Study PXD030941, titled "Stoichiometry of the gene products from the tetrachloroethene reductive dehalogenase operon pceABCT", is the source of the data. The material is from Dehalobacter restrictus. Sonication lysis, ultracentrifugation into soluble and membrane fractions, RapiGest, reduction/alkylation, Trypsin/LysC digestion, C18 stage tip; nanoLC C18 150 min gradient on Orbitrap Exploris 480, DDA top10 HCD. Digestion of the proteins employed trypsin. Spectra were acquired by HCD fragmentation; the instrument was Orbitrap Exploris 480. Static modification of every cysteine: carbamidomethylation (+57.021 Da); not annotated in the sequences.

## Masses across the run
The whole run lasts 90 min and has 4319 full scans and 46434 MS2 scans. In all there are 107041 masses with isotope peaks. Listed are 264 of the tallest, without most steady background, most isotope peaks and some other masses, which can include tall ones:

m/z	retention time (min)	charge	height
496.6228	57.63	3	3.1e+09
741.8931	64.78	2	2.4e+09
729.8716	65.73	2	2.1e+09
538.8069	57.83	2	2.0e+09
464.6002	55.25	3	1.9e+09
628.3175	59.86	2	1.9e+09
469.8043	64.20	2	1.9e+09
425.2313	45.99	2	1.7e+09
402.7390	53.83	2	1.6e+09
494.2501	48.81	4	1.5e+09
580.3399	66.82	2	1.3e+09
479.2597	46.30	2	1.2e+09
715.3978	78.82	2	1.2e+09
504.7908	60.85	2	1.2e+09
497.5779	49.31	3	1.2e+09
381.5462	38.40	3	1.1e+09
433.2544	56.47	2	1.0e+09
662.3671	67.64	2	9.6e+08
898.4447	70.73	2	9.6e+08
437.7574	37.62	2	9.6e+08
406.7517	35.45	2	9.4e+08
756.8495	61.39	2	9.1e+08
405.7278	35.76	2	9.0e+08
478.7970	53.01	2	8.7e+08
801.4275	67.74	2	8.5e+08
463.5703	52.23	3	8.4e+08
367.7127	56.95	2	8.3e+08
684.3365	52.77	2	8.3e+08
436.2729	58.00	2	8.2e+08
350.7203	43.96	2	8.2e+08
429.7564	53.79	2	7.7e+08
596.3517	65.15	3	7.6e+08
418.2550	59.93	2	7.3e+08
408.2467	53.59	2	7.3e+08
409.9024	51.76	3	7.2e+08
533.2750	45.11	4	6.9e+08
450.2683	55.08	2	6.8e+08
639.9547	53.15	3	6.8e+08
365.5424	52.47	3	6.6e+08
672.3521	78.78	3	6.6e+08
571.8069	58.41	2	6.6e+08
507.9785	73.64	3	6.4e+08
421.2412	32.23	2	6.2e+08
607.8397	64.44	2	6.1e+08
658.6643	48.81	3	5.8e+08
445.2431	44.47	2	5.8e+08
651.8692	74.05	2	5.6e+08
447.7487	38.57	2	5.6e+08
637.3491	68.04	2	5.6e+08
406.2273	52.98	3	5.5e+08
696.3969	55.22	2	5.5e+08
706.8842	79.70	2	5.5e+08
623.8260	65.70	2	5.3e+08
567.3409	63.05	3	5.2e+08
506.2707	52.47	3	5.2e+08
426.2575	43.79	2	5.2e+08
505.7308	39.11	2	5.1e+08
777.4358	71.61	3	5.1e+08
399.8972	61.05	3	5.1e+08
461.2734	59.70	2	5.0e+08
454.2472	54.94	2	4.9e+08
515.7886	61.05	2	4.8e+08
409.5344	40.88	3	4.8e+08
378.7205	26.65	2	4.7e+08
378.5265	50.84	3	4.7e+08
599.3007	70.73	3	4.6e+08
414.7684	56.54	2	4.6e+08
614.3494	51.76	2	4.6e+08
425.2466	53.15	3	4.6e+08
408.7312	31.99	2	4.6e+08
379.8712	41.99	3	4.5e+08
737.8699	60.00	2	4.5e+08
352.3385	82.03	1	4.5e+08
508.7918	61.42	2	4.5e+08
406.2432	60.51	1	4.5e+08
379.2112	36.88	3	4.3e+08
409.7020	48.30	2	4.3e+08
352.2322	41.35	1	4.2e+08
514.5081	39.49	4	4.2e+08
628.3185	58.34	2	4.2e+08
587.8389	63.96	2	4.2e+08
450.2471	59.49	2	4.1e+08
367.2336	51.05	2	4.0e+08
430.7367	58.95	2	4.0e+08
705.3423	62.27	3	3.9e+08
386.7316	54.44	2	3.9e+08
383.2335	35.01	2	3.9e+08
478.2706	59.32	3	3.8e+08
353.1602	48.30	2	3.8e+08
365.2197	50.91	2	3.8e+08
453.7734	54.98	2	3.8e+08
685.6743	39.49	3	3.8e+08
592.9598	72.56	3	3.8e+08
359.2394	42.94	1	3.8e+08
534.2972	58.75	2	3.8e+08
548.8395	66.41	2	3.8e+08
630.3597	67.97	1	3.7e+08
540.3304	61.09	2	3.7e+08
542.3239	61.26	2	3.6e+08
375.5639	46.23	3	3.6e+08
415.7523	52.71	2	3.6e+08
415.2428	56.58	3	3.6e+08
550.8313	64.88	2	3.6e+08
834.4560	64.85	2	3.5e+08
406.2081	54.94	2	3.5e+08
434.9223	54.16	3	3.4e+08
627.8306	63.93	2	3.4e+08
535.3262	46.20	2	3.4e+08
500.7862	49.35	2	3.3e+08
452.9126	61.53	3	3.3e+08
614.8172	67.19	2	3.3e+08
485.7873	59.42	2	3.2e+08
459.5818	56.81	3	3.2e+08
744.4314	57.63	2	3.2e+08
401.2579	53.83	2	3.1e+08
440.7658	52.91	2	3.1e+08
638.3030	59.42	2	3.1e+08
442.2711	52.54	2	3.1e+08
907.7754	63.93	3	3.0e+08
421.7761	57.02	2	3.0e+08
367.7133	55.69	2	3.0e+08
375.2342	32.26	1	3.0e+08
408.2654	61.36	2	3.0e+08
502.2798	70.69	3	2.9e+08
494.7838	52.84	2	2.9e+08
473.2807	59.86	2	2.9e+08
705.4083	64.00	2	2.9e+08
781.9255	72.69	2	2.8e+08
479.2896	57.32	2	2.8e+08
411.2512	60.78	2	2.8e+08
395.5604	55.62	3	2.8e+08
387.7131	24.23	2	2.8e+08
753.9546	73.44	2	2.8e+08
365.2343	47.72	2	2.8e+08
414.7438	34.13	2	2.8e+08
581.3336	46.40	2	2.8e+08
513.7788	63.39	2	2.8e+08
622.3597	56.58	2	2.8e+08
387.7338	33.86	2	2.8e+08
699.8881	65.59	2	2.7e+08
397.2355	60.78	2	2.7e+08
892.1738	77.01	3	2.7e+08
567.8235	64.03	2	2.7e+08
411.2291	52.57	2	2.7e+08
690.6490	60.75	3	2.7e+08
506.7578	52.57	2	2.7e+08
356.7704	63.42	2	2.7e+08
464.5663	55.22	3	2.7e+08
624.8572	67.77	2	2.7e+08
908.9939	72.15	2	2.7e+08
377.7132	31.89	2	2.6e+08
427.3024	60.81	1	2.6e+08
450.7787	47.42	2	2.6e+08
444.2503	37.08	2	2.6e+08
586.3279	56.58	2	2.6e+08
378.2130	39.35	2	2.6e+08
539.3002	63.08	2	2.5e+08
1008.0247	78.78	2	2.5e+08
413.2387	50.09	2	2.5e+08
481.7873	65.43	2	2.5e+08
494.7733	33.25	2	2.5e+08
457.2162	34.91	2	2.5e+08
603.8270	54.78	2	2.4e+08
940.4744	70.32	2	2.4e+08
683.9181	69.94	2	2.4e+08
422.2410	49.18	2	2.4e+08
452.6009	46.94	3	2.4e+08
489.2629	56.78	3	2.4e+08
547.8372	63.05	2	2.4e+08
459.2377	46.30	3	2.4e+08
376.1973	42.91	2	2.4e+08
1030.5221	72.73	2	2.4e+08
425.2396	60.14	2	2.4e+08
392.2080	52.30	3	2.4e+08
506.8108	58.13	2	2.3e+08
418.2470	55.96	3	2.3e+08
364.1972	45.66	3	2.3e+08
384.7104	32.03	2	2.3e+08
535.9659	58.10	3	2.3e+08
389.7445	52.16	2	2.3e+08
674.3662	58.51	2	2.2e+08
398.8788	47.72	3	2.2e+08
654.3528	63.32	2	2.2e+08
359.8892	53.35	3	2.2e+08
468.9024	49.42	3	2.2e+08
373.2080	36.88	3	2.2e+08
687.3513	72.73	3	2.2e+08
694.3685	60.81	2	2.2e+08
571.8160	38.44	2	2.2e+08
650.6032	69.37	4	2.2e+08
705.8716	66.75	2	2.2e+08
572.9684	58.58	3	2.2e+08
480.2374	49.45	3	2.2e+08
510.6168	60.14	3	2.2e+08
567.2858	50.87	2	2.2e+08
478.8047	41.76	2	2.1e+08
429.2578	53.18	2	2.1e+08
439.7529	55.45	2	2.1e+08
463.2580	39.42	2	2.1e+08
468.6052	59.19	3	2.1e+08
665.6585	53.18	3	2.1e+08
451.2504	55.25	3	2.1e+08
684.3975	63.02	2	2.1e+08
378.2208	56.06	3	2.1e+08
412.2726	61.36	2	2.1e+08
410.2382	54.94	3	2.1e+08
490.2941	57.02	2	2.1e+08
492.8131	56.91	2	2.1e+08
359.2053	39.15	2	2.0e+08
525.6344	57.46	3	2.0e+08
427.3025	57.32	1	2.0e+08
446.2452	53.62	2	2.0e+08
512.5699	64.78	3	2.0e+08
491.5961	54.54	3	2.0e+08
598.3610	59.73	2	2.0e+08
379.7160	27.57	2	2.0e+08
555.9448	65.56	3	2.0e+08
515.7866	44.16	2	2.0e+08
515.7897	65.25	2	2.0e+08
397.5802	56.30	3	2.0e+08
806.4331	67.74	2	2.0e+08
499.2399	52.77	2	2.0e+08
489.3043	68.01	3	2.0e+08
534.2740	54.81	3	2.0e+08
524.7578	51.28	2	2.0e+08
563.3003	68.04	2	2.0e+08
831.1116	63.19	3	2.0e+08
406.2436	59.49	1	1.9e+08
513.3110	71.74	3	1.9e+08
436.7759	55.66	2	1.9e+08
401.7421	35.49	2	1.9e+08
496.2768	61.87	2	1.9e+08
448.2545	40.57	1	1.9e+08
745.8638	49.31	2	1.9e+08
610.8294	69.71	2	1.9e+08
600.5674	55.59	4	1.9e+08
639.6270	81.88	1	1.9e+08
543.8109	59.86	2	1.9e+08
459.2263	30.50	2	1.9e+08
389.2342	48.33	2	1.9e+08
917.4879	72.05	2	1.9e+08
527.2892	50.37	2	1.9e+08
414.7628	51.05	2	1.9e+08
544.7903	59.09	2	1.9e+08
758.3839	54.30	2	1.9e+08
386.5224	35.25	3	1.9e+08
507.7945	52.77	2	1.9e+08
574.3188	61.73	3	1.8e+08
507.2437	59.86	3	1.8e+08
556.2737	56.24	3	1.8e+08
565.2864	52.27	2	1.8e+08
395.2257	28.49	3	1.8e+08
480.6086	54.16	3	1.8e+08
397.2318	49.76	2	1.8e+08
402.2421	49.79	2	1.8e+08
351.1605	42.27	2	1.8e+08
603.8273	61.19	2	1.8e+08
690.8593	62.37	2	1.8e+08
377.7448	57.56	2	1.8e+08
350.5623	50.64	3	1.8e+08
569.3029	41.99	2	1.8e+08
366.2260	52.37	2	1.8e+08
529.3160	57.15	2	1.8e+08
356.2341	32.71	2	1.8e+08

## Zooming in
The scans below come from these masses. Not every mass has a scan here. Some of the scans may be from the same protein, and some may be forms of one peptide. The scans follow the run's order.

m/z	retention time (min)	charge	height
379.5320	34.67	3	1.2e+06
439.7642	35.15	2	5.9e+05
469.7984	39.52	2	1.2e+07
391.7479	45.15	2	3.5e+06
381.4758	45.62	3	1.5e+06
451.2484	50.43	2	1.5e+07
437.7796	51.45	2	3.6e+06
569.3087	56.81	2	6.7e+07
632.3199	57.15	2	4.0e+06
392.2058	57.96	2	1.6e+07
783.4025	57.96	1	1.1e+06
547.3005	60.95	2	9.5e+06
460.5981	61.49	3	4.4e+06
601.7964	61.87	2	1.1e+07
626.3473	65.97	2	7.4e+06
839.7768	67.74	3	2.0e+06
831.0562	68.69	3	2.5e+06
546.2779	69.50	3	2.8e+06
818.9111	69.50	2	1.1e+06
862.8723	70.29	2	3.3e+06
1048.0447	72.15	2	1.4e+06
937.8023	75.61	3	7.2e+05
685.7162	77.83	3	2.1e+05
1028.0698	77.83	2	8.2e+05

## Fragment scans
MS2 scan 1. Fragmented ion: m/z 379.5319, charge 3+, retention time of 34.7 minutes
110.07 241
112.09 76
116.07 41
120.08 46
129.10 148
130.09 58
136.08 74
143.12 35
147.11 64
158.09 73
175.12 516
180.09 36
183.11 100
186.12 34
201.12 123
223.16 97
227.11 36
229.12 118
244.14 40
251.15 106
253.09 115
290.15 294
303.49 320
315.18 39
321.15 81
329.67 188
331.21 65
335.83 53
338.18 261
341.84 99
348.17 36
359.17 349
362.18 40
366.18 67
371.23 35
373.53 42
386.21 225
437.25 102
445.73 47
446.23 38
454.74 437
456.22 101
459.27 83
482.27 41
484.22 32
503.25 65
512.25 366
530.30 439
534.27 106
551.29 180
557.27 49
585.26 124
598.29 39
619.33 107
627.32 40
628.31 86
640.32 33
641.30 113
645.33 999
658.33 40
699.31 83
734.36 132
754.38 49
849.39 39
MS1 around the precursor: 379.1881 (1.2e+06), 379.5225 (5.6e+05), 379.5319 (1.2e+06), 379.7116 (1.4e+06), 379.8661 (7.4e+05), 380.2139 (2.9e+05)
Proposed peptide: LDHLPRDDR (99%)
Identified fragments: y1 at 175.12, y7 2+ at 454.74, y8 2+ at 512.25, y7 3+ at 303.49, y2 at 290.15, a3 at 338.18, imm H at 110.07, y6 2+ at 386.21, y5 2+ at 329.67, a2 at 201.12, b2 at 229.12, int. DH at 253.09, y5-NH3 at 641.30, int. HL at 251.15, y8 3+ at 341.84, int. HL-CO at 223.16, y5-NH3 2+ at 321.15, imm R-NH3 at 112.09, y1-NH3 at 158.09, b3 at 366.18, y8-H2O 2+ at 503.25, y6-NH3 at 754.38, y7-H2O 2+ at 445.73, parent-H2O 3+ at 373.53, int. LPRD at 482.27, y5 at 658.33, y7-NH3 2+ at 446.23, b3-H2O at 348.17, y5-H2O at 640.32, int. PRDD at 484.22
Another precursor seems to contribute: SRDPENVYR (3+), giving b2 at 244.14, b3 at 359.17, y3 at 437.25, b4 at 456.22, y4 at 551.29, b5 at 585.26, b6 at 699.31

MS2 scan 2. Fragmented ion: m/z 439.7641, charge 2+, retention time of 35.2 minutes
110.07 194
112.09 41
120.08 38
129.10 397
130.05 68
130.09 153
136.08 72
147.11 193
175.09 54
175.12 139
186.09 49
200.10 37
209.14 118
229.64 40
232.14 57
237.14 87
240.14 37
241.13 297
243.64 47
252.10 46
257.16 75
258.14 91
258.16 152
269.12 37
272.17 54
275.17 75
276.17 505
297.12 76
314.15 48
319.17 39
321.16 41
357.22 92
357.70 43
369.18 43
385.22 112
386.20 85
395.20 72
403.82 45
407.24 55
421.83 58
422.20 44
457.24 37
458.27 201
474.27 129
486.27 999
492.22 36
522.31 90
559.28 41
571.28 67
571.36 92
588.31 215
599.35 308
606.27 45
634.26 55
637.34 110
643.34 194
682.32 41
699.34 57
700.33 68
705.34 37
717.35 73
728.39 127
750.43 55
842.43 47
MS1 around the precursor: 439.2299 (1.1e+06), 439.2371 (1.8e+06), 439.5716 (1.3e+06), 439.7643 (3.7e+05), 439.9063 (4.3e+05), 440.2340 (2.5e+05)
Proposed peptide: KLDHLPR (75%)
Identified fragments: imm H at 110.07, y1 at 175.12, y5 at 637.34, y4 at 522.31, y6 at 750.43, y2 at 272.17, imm R-NH3 at 112.09, y5 2+ at 319.17

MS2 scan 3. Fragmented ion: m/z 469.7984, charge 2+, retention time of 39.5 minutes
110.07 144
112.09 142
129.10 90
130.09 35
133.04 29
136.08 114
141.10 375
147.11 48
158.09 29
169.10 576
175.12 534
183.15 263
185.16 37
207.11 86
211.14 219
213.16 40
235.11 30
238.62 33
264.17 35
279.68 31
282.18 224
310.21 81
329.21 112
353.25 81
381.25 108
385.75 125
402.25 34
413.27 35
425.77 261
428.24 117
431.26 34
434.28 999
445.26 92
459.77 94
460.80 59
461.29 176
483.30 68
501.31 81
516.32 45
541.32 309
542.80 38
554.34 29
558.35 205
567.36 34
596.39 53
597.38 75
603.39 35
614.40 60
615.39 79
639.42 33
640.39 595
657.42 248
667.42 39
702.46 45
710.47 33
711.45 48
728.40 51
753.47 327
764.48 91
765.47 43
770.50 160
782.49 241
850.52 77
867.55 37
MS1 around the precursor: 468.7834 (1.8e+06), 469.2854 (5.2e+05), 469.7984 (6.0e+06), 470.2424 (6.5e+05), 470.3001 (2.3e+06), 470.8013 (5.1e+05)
Proposed peptide: APIVINRR (99%)
Identified fragments: y7 2+ at 434.28, y5-NH3 at 640.39, b2 at 169.10, y1 at 175.12, a2 at 141.10, y6-NH3 at 753.47, y4-NH3 at 541.32, int. PI-CO at 183.15, y7-NH3 2+ at 425.77, y5 at 657.42, b3 at 282.18, int. PI at 211.14, y4 at 558.35, parent-NH3 2+ at 461.29, y6 at 770.50, imm R-NH3 at 112.09, y6 2+ at 385.75, y3-NH3 at 428.24, y5 2+ at 329.21, b4 at 381.25, y3 at 445.26, b7 at 764.48, a4 at 353.25, int. PIV at 310.21, y7-NH3 at 850.52, int. VINR at 483.30, parent-H2O 2+ at 460.80, int. IV at 213.16, y7 at 867.55, int. IV-CO at 185.16, b3-H2O at 264.17, y4 2+ at 279.68, y1-NH3 at 158.09

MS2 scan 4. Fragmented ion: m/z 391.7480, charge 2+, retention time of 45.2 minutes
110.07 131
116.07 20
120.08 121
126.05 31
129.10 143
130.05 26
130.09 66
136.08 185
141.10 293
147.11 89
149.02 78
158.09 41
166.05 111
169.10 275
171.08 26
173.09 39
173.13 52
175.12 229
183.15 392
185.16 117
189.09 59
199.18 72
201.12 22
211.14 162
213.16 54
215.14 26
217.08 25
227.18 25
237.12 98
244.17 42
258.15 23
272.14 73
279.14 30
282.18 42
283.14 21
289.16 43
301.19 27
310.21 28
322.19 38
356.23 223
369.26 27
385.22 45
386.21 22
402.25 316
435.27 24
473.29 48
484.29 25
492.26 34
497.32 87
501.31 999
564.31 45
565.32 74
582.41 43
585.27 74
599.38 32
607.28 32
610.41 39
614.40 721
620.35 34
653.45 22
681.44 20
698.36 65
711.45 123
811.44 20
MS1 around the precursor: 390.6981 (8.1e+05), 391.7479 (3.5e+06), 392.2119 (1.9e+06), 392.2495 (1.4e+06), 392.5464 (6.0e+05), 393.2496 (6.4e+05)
Relative to scan 3, this peptide measures about 156.10 Da lighter. Recurring here: that scan's b2, b3 and y1. Moved by the same mass: scan 3's y3 to 289.16 (y2 here), y4 to 402.25 (y3 here), y5 to 501.31 (y4 here), y6 to 614.40 (y5 here), y7 to 711.45 (y6 here).
Proposed peptide: APIVINR (99%)
Identified fragments: y4 at 501.31, y5 at 614.40, int. PI-CO at 183.15, y3 at 402.25, a2 at 141.10, b2 at 169.10, y1 at 175.12, y6 2+ at 356.23, int. PI at 211.14, y6 at 711.45, int. IV-CO at 185.16, y2-NH3 at 272.14, int. IV at 213.16, y3-NH3 at 385.22, y2 at 289.16, b3 at 282.18, y1-NH3 at 158.09, int. PIV at 310.21, y4-NH3 at 484.29

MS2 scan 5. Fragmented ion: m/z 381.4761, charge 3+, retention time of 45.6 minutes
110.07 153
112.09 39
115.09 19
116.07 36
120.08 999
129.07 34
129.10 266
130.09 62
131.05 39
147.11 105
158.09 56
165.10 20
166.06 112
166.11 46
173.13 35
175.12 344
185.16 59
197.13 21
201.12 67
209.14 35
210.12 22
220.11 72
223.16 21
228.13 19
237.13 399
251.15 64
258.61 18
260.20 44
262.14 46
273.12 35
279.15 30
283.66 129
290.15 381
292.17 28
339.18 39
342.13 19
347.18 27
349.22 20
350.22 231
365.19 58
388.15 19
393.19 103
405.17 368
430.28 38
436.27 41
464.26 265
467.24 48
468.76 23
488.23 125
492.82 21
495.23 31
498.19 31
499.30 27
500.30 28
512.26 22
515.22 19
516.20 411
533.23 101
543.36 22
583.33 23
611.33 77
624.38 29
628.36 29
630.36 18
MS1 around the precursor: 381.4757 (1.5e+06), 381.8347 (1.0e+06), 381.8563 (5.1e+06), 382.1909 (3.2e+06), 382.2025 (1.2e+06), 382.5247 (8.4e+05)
Proposed peptide: unassigned

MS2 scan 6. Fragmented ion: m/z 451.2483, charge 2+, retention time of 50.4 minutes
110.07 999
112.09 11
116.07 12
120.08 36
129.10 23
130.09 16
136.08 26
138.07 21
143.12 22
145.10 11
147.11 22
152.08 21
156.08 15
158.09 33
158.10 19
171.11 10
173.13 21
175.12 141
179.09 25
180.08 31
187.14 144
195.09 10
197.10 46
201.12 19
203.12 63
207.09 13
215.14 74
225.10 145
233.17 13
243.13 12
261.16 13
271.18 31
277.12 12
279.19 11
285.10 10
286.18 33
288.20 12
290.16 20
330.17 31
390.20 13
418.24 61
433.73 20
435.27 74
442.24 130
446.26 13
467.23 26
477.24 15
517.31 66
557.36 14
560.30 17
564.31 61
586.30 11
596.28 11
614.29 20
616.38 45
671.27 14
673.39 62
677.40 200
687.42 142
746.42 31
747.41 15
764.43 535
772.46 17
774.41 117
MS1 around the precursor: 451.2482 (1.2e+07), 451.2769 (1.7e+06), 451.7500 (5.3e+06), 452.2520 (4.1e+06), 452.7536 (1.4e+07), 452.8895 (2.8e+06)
Proposed peptide: HSLEFLR (99%)
Identified fragments: imm H at 110.07, y6 at 764.43, y5 at 677.40, b2 at 225.10, y1 at 175.12, parent-H2O 2+ at 442.24, y3 at 435.27, y3-NH3 at 418.24, y4 at 564.31, a2 at 197.10, imm F at 120.08, y1-NH3 at 158.09, y2-NH3 at 271.18, int. SLE at 330.17, y6-H2O at 746.42, b4 at 467.23, int. SL-CO at 173.13, b5 at 614.29, int. SL at 201.12, int. SLEF at 477.24, int. FL-CO at 233.17, int. LEF at 390.20, int. FL at 261.16, b2-H2O at 207.09, int. LE at 243.13, int. EF at 277.12, y2 at 288.20, imm R-NH3 at 112.09, b5-H2O at 596.28, a5 at 586.30
Another precursor seems to contribute: TLAVVGVSR (2+), giving b2 at 215.14, b3 at 286.18, y5 at 517.31, y6 at 616.38, y7 at 687.42

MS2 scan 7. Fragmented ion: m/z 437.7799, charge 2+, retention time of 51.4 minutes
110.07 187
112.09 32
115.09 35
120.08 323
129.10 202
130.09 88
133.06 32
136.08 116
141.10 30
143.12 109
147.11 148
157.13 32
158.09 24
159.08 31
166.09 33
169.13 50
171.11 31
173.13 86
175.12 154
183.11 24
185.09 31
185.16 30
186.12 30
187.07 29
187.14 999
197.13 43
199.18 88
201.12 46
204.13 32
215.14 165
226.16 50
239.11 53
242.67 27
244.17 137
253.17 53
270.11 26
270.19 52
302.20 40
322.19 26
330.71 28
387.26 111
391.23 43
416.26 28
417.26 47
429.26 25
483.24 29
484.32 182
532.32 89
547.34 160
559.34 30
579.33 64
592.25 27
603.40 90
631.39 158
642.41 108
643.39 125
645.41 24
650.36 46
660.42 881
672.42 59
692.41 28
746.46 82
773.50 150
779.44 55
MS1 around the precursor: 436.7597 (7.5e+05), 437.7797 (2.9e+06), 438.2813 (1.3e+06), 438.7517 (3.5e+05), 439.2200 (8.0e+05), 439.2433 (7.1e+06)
Proposed peptide: TLIRFPK (99%)
Identified fragments: a2 at 187.14, y5 at 660.42, imm F at 120.08, y1-H2O at 129.10, b4 at 484.32, b2 at 215.14, y4 at 547.34, b5 at 631.39, y6 at 773.50, y1 at 147.11, y2 at 244.17, y5-NH3 at 643.39, y6 2+ at 387.26, a5 at 603.40, y1-NH3 at 130.09, int. IR at 270.19, y2-H2O at 226.16, int. IRF at 417.26, y3 at 391.23, b2-H2O at 197.13, imm R-NH3 at 112.09, y5 2+ at 330.71, b4 2+ at 242.67

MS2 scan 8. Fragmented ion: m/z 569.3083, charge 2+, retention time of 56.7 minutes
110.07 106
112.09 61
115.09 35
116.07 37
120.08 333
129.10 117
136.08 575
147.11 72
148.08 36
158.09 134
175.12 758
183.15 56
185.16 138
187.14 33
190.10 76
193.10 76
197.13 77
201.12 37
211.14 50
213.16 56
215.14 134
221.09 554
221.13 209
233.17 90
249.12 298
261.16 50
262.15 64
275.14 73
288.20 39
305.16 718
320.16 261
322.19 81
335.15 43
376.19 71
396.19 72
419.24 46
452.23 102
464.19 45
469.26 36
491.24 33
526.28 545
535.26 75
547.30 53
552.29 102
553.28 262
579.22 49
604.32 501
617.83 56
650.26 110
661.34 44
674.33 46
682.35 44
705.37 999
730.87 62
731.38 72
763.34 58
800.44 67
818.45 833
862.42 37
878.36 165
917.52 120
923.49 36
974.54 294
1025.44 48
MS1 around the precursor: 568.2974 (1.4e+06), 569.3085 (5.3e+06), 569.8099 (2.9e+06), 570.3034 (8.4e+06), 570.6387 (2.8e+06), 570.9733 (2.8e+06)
Proposed peptide: YGVLTGQMIR (99%)
Identified fragments: y6 at 705.37, y7 at 818.45, y1 at 175.12, imm Y at 136.08, b2 at 221.09, y5 at 604.32, y9 at 974.54, b3 at 320.16, int. VL-CO at 185.16, int. LT at 215.14, y1-NH3 at 158.09, y8 at 917.52, int. LT-H2O at 197.13, a2 at 193.10, y7-H2O at 800.44, imm R-NH3 at 112.09, int. VL at 213.16, y4 at 547.30, y3 at 419.24, y2 at 288.20, int. LT-CO at 187.14

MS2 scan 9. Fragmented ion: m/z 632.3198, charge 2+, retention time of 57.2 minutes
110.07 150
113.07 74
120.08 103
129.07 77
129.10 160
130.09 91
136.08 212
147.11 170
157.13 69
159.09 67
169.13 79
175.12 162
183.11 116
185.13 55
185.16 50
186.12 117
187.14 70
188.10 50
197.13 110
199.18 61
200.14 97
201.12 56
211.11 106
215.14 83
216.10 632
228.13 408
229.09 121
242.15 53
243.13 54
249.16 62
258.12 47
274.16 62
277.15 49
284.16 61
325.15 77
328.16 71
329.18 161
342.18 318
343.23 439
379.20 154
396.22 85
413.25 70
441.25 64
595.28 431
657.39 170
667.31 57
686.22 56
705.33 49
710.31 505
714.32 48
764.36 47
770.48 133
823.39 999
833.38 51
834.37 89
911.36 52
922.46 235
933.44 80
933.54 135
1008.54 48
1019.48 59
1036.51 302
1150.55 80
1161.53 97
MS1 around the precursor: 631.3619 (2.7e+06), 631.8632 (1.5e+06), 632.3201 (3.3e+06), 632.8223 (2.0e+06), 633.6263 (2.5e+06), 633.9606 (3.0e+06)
Proposed peptide: LNNVLDSEFGR (99%)
Identified fragments: y7 at 823.39, y6 at 710.31, y5 at 595.28, b2 at 228.13, b3 at 342.18, y9 at 1036.51, y8 at 922.46, y1 at 175.12, int. NN at 229.09, b2-NH3 at 211.11, imm F at 120.08, a2 at 200.14, y10 at 1150.55, b3-NH3 at 325.15, int. NNV at 328.16, a4 at 413.25, b4 at 441.25, y9-NH3 at 1019.48
Another precursor seems to contribute: TNIYLGTGVPVK (2+), giving y1 at 147.11, b2 at 216.10, b3 at 329.18, y3 at 343.23, y7 at 657.39, y8 at 770.48, y9 at 933.54

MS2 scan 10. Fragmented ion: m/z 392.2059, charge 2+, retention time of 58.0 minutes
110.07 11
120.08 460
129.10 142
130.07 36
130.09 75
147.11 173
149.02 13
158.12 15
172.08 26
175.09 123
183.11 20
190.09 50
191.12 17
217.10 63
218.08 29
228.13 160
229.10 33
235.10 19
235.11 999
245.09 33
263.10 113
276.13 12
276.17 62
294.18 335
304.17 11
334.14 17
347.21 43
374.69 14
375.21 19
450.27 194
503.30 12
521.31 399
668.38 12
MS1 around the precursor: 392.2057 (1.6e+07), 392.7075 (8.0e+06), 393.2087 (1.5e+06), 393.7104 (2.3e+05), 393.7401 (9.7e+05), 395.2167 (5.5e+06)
Proposed peptide: DFAGVFK (90%)
Identified fragments: a2 at 235.11, imm F at 120.08, y5 at 521.31, y2 at 294.18, y4 at 450.27, y1 at 147.11, int. AGV at 228.13, y1-H2O at 129.10, b2 at 263.10, y1-NH3 at 130.09, y2-H2O at 276.17, b2-H2O at 245.09, int. FAGV at 375.21, b3 at 334.14, y6 at 668.38, int. FAG at 276.13, int. GVF at 304.17

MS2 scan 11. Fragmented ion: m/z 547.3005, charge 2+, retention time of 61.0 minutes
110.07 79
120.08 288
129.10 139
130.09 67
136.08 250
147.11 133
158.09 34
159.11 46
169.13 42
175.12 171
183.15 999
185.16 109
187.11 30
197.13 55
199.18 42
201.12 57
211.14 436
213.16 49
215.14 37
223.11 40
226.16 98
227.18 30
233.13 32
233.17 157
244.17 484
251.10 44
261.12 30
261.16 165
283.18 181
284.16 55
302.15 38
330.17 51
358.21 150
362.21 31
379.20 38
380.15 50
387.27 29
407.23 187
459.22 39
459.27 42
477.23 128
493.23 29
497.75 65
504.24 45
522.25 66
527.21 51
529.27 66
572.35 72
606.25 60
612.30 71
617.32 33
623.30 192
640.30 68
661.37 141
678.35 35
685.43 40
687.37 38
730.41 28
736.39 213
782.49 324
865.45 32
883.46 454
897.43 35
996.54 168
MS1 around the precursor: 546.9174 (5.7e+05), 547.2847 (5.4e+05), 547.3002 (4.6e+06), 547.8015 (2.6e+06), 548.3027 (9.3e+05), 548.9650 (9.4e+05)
Proposed peptide: PLFITDYPK (99%)
Identified fragments: a2 at 183.15, y2 at 244.17, y7 at 883.46, b2 at 211.14, imm F at 120.08, imm Y at 136.08, y6 at 736.39, y5 at 623.30, y3 at 407.23, y8 at 996.54, int. LF at 261.16, int. LF-CO at 233.17, b3 at 358.21, y1-H2O at 129.10, y1 at 147.11, int. FITD at 477.23, y2-H2O at 226.16, y1-NH3 at 130.09, y4 at 522.25, int. IT-H2O at 197.13, int. ITD at 330.17, int. TDY at 380.15, y4-H2O at 504.24, b6 at 687.37, int. IT at 215.14, y7-H2O at 865.45, int. YP-CO at 233.13, int. FIT at 362.21, int. YP at 261.12, int. ITDY at 493.23

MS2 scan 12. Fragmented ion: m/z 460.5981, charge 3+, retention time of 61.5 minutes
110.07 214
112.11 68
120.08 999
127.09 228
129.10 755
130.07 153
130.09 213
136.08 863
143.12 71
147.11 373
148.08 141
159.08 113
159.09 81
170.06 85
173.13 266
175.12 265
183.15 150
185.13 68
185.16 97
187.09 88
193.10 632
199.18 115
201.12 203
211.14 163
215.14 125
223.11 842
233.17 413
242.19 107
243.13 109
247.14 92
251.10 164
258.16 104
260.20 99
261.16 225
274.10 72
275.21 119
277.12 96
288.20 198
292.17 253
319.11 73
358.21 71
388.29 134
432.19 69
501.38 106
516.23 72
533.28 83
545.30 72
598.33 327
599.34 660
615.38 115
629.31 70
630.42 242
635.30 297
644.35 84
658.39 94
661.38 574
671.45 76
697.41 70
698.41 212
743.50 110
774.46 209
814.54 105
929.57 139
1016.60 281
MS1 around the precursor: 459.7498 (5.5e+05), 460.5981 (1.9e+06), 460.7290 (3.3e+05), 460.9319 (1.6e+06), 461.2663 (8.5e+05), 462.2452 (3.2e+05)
Proposed peptide: LSYSDAIEILKK (99%)
Identified fragments: imm Y at 136.08, y1-H2O at 129.10, y1 at 147.11, y9 at 1016.60, a2 at 173.13, y5 at 630.42, y1-NH3 at 130.09, b2 at 201.12, y8 at 929.57, y3 at 388.29, y2 at 275.21, y6 at 743.50, y4 at 501.38, y7 at 814.54, int. SDA at 274.10

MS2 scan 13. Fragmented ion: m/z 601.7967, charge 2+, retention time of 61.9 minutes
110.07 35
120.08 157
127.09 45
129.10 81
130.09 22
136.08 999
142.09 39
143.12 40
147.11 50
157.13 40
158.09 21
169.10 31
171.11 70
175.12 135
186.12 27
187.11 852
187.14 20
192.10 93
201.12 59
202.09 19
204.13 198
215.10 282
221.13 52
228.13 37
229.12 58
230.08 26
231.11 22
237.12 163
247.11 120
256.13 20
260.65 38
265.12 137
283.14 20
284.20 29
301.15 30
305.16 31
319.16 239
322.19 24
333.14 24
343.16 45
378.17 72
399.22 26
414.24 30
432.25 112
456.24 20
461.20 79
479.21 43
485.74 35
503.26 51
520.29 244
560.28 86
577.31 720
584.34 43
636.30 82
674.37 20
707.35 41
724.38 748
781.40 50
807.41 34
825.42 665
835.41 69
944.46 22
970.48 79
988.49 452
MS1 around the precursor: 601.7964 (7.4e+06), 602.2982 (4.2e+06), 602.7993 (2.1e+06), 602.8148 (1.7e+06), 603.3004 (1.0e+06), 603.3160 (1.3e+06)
Proposed peptide: DVYTFGPTFR (99%)
Identified fragments: imm Y at 136.08, a2 at 187.11, y6 at 724.38, y5 at 577.31, y7 at 825.42, y8 at 988.49, b2 at 215.10, y4 at 520.29, int. YT-CO at 237.12, imm F at 120.08, int. YT at 265.12, y1 at 175.12, int. YT-H2O at 247.11, y5-NH3 at 560.28, b4-H2O at 461.20, y8-H2O at 970.48, b3 at 378.17, y4-NH3 at 503.26, b4 at 479.21, y6-NH3 at 707.35, y8-H2O 2+ at 485.74, y7-H2O at 807.41, y2-NH3 at 305.16, y2 at 322.19, y1-NH3 at 158.09, int. GPT at 256.13

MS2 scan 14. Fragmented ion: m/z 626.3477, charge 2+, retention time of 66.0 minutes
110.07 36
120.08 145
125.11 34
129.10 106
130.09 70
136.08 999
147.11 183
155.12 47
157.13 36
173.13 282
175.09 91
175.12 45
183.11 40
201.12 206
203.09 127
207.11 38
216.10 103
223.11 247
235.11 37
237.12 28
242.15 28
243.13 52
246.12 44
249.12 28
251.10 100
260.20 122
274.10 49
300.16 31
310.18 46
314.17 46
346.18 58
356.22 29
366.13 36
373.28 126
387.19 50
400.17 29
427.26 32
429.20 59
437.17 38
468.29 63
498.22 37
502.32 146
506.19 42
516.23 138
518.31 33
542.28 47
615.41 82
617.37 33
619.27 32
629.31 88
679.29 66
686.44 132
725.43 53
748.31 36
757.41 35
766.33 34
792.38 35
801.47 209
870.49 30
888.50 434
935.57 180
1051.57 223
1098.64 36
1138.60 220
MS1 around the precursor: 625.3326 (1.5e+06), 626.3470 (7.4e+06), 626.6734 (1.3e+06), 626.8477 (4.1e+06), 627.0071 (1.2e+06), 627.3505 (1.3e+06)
Against scan 12, the neutral mass is about 128.09 Da lighter. Recurring here: that scan's b2 and y1. Shifted by that mass: that scan's y3 to 260.20 (y2 here), y4 to 373.28 (y3 here), y5 to 502.32 (y4 here), y6 to 615.41 (y5 here), y7 to 686.44 (y6 here).
Proposed peptide: LSYSDAIEILK (99%)
Identified fragments: imm Y at 136.08, y8 at 888.50, a2 at 173.13, int. SY-CO at 223.11, y9 at 1051.57, y10 at 1138.60, y7 at 801.47, b2 at 201.12, y1 at 147.11, y4 at 502.32, y6 at 686.44, y3 at 373.28, y2 at 260.20, y1-H2O at 129.10, int. SY at 251.10, y5 at 615.41, y1-NH3 at 130.09, b3-H2O at 346.18, int. IE at 243.13, int. SDAI at 387.19, int. SDA at 274.10, int. AIE at 314.17, b2-H2O at 183.11, int. YSDA at 437.17, int. YSD at 366.13, int. AIEI at 427.26, b6-H2O at 619.27, int. DAI at 300.16, y8-H2O at 870.49, int. IEI at 356.22

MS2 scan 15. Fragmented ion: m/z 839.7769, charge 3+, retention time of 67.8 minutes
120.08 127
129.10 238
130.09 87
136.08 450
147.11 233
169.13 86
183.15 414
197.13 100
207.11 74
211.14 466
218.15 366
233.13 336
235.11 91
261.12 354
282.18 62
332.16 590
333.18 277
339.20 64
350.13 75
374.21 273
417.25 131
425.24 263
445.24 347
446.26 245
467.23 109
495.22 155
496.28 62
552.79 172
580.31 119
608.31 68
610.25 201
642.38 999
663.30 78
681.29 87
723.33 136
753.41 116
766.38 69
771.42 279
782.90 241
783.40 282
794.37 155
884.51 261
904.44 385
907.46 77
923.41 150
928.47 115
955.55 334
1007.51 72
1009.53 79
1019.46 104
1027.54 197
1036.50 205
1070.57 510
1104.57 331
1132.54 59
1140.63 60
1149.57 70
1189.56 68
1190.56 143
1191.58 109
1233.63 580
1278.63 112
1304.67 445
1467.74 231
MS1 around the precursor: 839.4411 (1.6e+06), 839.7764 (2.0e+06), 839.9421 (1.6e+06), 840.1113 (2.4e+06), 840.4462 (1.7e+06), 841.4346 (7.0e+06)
Proposed peptide: LGAGSAITAEGVLVSSPGTNQAFELK (90%)
Identified fragments: y10 at 1104.57, y1-H2O at 129.10, y1 at 147.11, b12 at 1027.54, y10 2+ at 552.79, imm F at 120.08, b11 at 928.47, y12 at 1278.63, y1-NH3 at 130.09, b12-H2O at 1009.53, y9 at 1007.51, b13 at 1140.63

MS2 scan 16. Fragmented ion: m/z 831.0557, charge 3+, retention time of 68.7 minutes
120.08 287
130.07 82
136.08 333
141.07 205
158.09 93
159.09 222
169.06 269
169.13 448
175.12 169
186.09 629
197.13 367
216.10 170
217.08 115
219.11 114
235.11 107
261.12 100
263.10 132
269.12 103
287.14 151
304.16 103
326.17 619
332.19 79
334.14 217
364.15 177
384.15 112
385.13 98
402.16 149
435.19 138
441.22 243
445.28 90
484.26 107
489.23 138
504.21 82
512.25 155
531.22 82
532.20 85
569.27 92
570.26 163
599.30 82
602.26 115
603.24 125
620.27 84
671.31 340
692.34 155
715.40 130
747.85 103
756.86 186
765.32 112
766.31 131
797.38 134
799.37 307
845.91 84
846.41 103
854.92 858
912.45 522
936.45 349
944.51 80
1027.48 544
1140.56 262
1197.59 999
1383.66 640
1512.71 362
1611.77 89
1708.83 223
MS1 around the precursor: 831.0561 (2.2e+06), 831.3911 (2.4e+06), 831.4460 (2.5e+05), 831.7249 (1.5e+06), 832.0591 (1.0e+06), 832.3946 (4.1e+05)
Proposed peptide: ANTDFAYPVEWGLDLQTEHER (99%)
Identified fragments: y10 at 1197.59, y14 2+ at 854.92, y11 at 1383.66, b2 at 186.09, int. PVE at 326.17, y8 at 1027.48, y7 at 912.45, int. PV-CO at 169.13, int. PV at 197.13, y12 at 1512.71, y15 2+ at 936.45, y5 at 671.31, imm Y at 136.08, y6 at 799.37, imm F at 120.08, b2-NH3 at 169.06, y9 at 1140.56, y3 at 441.22, y14 at 1708.83, imm W at 159.09, int. DFA at 334.14, y12 2+ at 756.86, int. TDF at 364.15, int. NT at 216.10, y1 at 175.12, y4 at 570.26, int. PVEW at 512.25, y11 2+ at 692.34, b3 at 287.14, b4 at 402.16, int. TDFA at 435.19, int. YPVE at 489.23, y13-H2O 2+ at 797.38, int. DF at 263.10, b7-NH3 at 766.31, b6-NH3 at 603.24, int. TD at 217.08, b6-H2O at 602.26, int. FA at 219.11, b7-H2O at 765.32, b4-H2O at 384.15, int. AY at 235.11, y12-H2O 2+ at 747.85, y2 at 304.16, y14-NH3 2+ at 846.41, b3-H2O at 269.12, int. YP at 261.12, b4-NH3 at 385.13, a2 at 158.09, int. PVEWG at 569.27, y13 at 1611.77, b5-NH3 at 532.20, y14-H2O 2+ at 845.91, b6 at 620.27, b5-H2O at 531.22, y10 2+ at 599.30

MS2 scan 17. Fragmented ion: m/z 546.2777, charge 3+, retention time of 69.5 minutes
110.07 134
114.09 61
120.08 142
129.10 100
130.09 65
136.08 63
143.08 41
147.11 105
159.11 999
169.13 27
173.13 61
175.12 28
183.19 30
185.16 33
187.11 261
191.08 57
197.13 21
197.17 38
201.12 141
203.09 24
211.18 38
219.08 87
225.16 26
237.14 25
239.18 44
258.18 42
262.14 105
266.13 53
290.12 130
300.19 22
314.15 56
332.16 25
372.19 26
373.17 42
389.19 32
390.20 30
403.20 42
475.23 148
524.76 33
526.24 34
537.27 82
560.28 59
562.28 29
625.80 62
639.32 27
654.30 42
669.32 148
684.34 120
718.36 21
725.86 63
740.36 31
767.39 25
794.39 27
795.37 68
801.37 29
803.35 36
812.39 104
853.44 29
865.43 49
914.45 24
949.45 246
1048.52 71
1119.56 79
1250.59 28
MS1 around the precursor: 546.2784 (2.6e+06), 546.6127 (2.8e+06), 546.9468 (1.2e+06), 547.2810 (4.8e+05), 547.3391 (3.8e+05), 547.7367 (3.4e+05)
Proposed peptide: SVISMAVHQFFQDK (99%)
Identified fragments: a2 at 159.11, b2 at 187.11, y7 at 949.45, y7 2+ at 475.23, y11 2+ at 669.32, imm F at 120.08, int. IS at 201.12, imm H at 110.07, int. SMA at 290.12, y5 at 684.34, y1 at 147.11, y2 at 262.14, y6 at 812.39, y1-H2O at 129.10, int. SM at 219.08, y4 at 537.27, y9 at 1119.56, y8 at 1048.52, y6-NH3 at 795.37, y1-NH3 at 130.09, y12 2+ at 725.86, y10 2+ at 625.80, int. IS-CO at 173.13, y9 2+ at 560.28, int. SM-CO at 191.08, int. ISM-H2O at 314.15, int. HQ at 266.13, int. ISMA at 403.20, y3-NH3 at 373.17, y8 2+ at 524.76, int. SMAV at 389.19, y3 at 390.20, y10 at 1250.59, y6-H2O at 794.39, y3-H2O at 372.19, int. VH at 237.14, int. ISM at 332.16, int. MA at 203.09, b3 at 300.19

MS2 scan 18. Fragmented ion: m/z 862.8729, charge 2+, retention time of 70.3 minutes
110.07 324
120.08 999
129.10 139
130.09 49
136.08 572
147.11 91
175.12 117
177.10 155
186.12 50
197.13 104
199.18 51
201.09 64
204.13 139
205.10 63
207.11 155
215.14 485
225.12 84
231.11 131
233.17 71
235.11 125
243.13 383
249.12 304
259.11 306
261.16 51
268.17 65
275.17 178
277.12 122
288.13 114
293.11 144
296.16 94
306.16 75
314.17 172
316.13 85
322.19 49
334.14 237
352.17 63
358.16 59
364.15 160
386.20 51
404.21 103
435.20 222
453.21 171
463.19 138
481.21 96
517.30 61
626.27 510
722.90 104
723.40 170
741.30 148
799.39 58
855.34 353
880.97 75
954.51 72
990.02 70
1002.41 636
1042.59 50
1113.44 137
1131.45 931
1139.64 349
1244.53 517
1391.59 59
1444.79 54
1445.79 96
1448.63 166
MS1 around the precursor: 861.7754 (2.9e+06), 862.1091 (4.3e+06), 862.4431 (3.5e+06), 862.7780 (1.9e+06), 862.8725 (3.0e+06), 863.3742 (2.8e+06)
Proposed peptide: EFGFIEFNDGSCFR (99%)
Identified fragments: imm F at 120.08, y9 at 1131.45, y8 at 1002.41, y10 at 1244.53, y5 at 626.27, y7 at 855.34, b2-H2O at 259.11, a2 at 249.12, b3 at 334.14, a4 at 453.21, y12 at 1448.63, int. FG-CO at 177.10, y6 at 741.30, b4-H2O at 463.19, y9-H2O at 1113.44, b2 at 277.12, y1 at 175.12, b4 at 481.21, b3-H2O at 316.13, int. FI-CO at 233.17, int. FGF at 352.17, int. FG at 205.10, y11 at 1391.59, int. FI at 261.16, y2 at 322.19
Another precursor seems to contribute: ELAYEAFSIDPAHPAVQNLLEAGK (3+), giving y1 at 147.11, y2 at 204.13, b2 at 243.13, y3 at 275.17, b3 at 314.17, y4 at 404.21, y5 at 517.30, y10 at 1042.59, y11 at 1139.64, y14 at 1444.79

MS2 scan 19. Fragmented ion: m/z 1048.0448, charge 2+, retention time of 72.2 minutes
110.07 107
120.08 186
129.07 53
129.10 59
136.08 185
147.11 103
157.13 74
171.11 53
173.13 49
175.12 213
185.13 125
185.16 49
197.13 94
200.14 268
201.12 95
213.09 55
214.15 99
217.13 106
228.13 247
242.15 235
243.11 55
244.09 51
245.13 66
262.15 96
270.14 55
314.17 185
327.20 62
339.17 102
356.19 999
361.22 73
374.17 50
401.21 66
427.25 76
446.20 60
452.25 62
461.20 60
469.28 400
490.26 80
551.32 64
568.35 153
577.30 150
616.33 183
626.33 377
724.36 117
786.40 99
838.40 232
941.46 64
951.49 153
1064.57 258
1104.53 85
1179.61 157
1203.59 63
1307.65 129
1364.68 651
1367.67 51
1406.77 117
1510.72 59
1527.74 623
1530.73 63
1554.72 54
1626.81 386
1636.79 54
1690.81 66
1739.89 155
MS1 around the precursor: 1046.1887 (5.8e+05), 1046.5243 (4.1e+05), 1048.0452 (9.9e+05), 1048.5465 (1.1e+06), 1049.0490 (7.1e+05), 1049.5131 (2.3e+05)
Proposed peptide: NLQIVYGQDLLNFSEVSR (99%)
Identified fragments: b3 at 356.19, y12 at 1364.68, y13 at 1527.74, b4 at 469.28, y14 at 1626.81, a2 at 200.14, y9 at 1064.57, b2 at 228.13, int. LQ at 242.15, y7 at 838.40, y1 at 175.12, imm F at 120.08, imm Y at 136.08, y10 at 1179.61, y15 at 1739.89, b5 at 568.35, y8 at 951.49, y5 at 577.30, y11 at 1307.65, y6 at 724.36, b3-NH3 at 339.17, int. LQ-CO at 214.15, y2 at 262.15, y4 at 490.26, y3 at 361.22, b5-NH3 at 551.32, b4-NH3 at 452.25, y13-NH3 at 1510.72, int. QD at 244.09

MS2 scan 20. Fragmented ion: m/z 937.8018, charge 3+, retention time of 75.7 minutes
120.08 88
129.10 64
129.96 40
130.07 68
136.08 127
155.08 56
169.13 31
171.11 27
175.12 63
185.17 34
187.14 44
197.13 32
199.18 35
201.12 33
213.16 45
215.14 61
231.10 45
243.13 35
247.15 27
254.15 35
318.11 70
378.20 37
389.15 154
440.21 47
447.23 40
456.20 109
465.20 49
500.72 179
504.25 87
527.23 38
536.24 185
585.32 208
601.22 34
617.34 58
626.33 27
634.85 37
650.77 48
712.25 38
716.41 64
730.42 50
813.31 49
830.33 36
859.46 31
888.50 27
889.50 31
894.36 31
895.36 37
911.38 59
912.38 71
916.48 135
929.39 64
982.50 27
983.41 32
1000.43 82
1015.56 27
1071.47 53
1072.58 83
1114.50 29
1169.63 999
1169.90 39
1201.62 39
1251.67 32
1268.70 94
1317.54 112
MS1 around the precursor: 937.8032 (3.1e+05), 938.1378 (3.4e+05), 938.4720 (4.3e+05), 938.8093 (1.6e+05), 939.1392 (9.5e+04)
Proposed peptide: QNDDQQTVAAMDLLVPGVGEIIGGSQR (99%)
Identified fragments: y12 at 1169.63, y12 2+ at 585.32, int. AAMD at 389.15, y9 at 916.48, b12 at 1317.54, y13 at 1268.70, y5 at 504.25, y11 at 1072.58, b9 at 1000.43, b8-NH3 at 912.38, int. AMD at 318.11, b8 at 929.39, y1 at 175.12, int. EI-CO at 215.14, b8-H2O at 911.38, y6 at 617.34, int. PG at 155.08, b10 at 1071.47, y7 at 730.42, b7-NH3 at 813.31, int. PGVGE at 440.21, int. LV at 213.16, y4 at 447.23, b6-NH3 at 712.25, y13 2+ at 634.85, b7 at 830.33, int. EI at 243.13, int. VPG at 254.15, int. LV-CO at 185.17, b5 at 601.22, int. TV at 201.12, y13-NH3 at 1251.67, b9-NH3 at 983.41, int. VP at 197.13, int. VP-CO at 169.13, y8 at 859.46, int. VA at 171.11, y10 at 1015.56

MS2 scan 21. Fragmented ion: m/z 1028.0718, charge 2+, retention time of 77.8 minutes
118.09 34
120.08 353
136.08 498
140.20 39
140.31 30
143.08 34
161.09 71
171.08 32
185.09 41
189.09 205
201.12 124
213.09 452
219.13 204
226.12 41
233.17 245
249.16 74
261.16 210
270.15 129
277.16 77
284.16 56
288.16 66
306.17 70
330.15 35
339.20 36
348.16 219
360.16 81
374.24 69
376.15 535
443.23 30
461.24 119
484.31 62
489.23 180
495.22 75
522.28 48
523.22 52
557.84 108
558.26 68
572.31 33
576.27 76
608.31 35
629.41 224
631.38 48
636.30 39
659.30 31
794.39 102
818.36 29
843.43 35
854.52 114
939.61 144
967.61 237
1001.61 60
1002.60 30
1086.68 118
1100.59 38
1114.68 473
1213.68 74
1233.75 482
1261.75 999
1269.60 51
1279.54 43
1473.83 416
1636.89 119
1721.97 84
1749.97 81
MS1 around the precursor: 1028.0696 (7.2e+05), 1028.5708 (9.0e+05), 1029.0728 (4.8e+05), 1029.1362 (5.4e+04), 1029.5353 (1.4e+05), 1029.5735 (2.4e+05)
Proposed peptide: FIIVRPQIFFPDYLSTV (99%)
Identified fragments: b10 at 1261.75, int. PDY at 376.15, imm Y at 136.08, a10 at 1233.75, b9 at 1114.68, int. PD at 213.09, b12 at 1473.83, imm F at 120.08, a2 at 233.17, b8 at 967.61, b5 at 629.41, b2 at 261.16, int. ST at 189.09, y2 at 219.13, int. PDYL at 489.23, a8 at 939.61, y2-H2O at 201.12, b13 at 1636.89, a9 at 1086.68, b7 at 854.52, b9 2+ at 557.84, y7 at 794.39, a14 at 1721.97, int. FPD at 360.16, b14 at 1749.97, int. YL at 277.16, int. PDYLS at 576.27, int. YL-CO at 249.16, int. ST-CO at 161.09, y3 at 306.17, b3 at 374.24, y3-H2O at 288.16, b8 2+ at 484.31, int. FPDY at 523.22, b10 2+ at 631.38, int. PD-CO at 185.09, int. PQ at 226.12, int. PQI at 339.20, y1 at 118.09, int. ST-H2O at 171.08

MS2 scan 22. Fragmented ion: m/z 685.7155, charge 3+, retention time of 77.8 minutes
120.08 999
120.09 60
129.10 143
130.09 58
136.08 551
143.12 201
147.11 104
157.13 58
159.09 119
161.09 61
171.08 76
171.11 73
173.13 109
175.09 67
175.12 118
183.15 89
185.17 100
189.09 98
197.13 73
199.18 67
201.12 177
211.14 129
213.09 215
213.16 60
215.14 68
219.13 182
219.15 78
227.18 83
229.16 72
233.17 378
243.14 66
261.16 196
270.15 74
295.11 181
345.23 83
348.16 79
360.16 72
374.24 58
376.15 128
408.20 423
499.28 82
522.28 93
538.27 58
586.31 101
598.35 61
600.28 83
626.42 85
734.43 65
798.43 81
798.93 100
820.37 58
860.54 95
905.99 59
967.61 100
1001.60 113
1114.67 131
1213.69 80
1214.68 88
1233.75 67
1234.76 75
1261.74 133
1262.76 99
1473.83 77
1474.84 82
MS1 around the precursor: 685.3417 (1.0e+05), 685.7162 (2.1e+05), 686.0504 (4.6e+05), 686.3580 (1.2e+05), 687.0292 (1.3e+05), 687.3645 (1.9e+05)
The same neutral mass as scan 21, in a different charge state and at about the same time. The peaks in common include scan 21's b2, b3, b8, b9, b10, b12 and y2.
Proposed peptide: FIIVRPQIFFPDYLSTV (90%)
Identified fragments: imm F at 120.08, imm Y at 136.08, a2 at 233.17, b2 at 261.16, y2 at 219.13, y2-H2O at 201.12, b10 at 1261.74, b9 at 1114.67, int. PDY at 376.15, b8 at 967.61, b12 iso1 at 1474.84, b12 at 1473.83, a10 iso1 at 1234.76, int. FPD at 360.16, a10 at 1233.75, b3 at 374.24

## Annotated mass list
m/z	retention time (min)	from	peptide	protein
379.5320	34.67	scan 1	LDHLPRDDR	asnS
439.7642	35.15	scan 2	KLDHLPR (uncertain)	asnS, if the peptide is right
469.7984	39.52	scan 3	APIVINRR	fliW
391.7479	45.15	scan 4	APIVINR	fliW
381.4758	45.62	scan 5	no label	-
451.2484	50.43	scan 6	HSLEFLR	asnS
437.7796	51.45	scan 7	TLIRFPK	fliW
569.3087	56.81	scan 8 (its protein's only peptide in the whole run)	YGVLTGQMIR	DUF2437 domain-containing protein (A0A857DH18) (rests on one peptide)
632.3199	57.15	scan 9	LNNVLDSEFGR	asnS
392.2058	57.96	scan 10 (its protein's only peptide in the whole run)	DFAGVFK	flgC (rests on one peptide)
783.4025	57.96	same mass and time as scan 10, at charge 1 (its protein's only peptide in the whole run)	DFAGVFK	flgC (rests on one peptide)
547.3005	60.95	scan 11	PLFITDYPK	asnS
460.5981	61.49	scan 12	LSYSDAIEILKK	asnS
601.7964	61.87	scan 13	DVYTFGPTFR	asnS
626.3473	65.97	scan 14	LSYSDAIEILK	asnS
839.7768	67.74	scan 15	LGAGSAITAEGVLVSSPGTNQAFELK	asnS
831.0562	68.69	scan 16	ANTDFAYPVEWGLDLQTEHER	asnS
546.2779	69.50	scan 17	SVISMAVHQFFQDK	asnS
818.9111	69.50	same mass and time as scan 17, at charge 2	SVISMAVHQFFQDK	asnS
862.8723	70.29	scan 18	EFGFIEFNDGSCFR	asnS
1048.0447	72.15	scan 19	NLQIVYGQDLLNFSEVSR	asnS
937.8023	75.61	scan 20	QNDDQQTVAAMDLLVPGVGEIIGGSQR	asnS
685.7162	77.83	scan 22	FIIVRPQIFFPDYLSTV	fliW
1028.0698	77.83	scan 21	FIIVRPQIFFPDYLSTV	fliW

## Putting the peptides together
- Scans 1, 6, 9, 11, 12, 13, 14, 15, 16, 17, 18, 19 and 20: 13 peptides of Asparagine--tRNA ligase (asnS, A0A857DM13). These scans cover residues 35-92, 113-119, 139-152, 181-189, 222-231, 297-340, 350-358 and 367-393 of its 463 residues. Scan 2 may belong here too.
- Scans 3, 4, 7, 21 and 22: 4 peptides of Flagellar assembly factor FliW (fliW, A0A857DIU9). These scans cover residues 4-10, 44-60 and 100-107 of its 145 residues.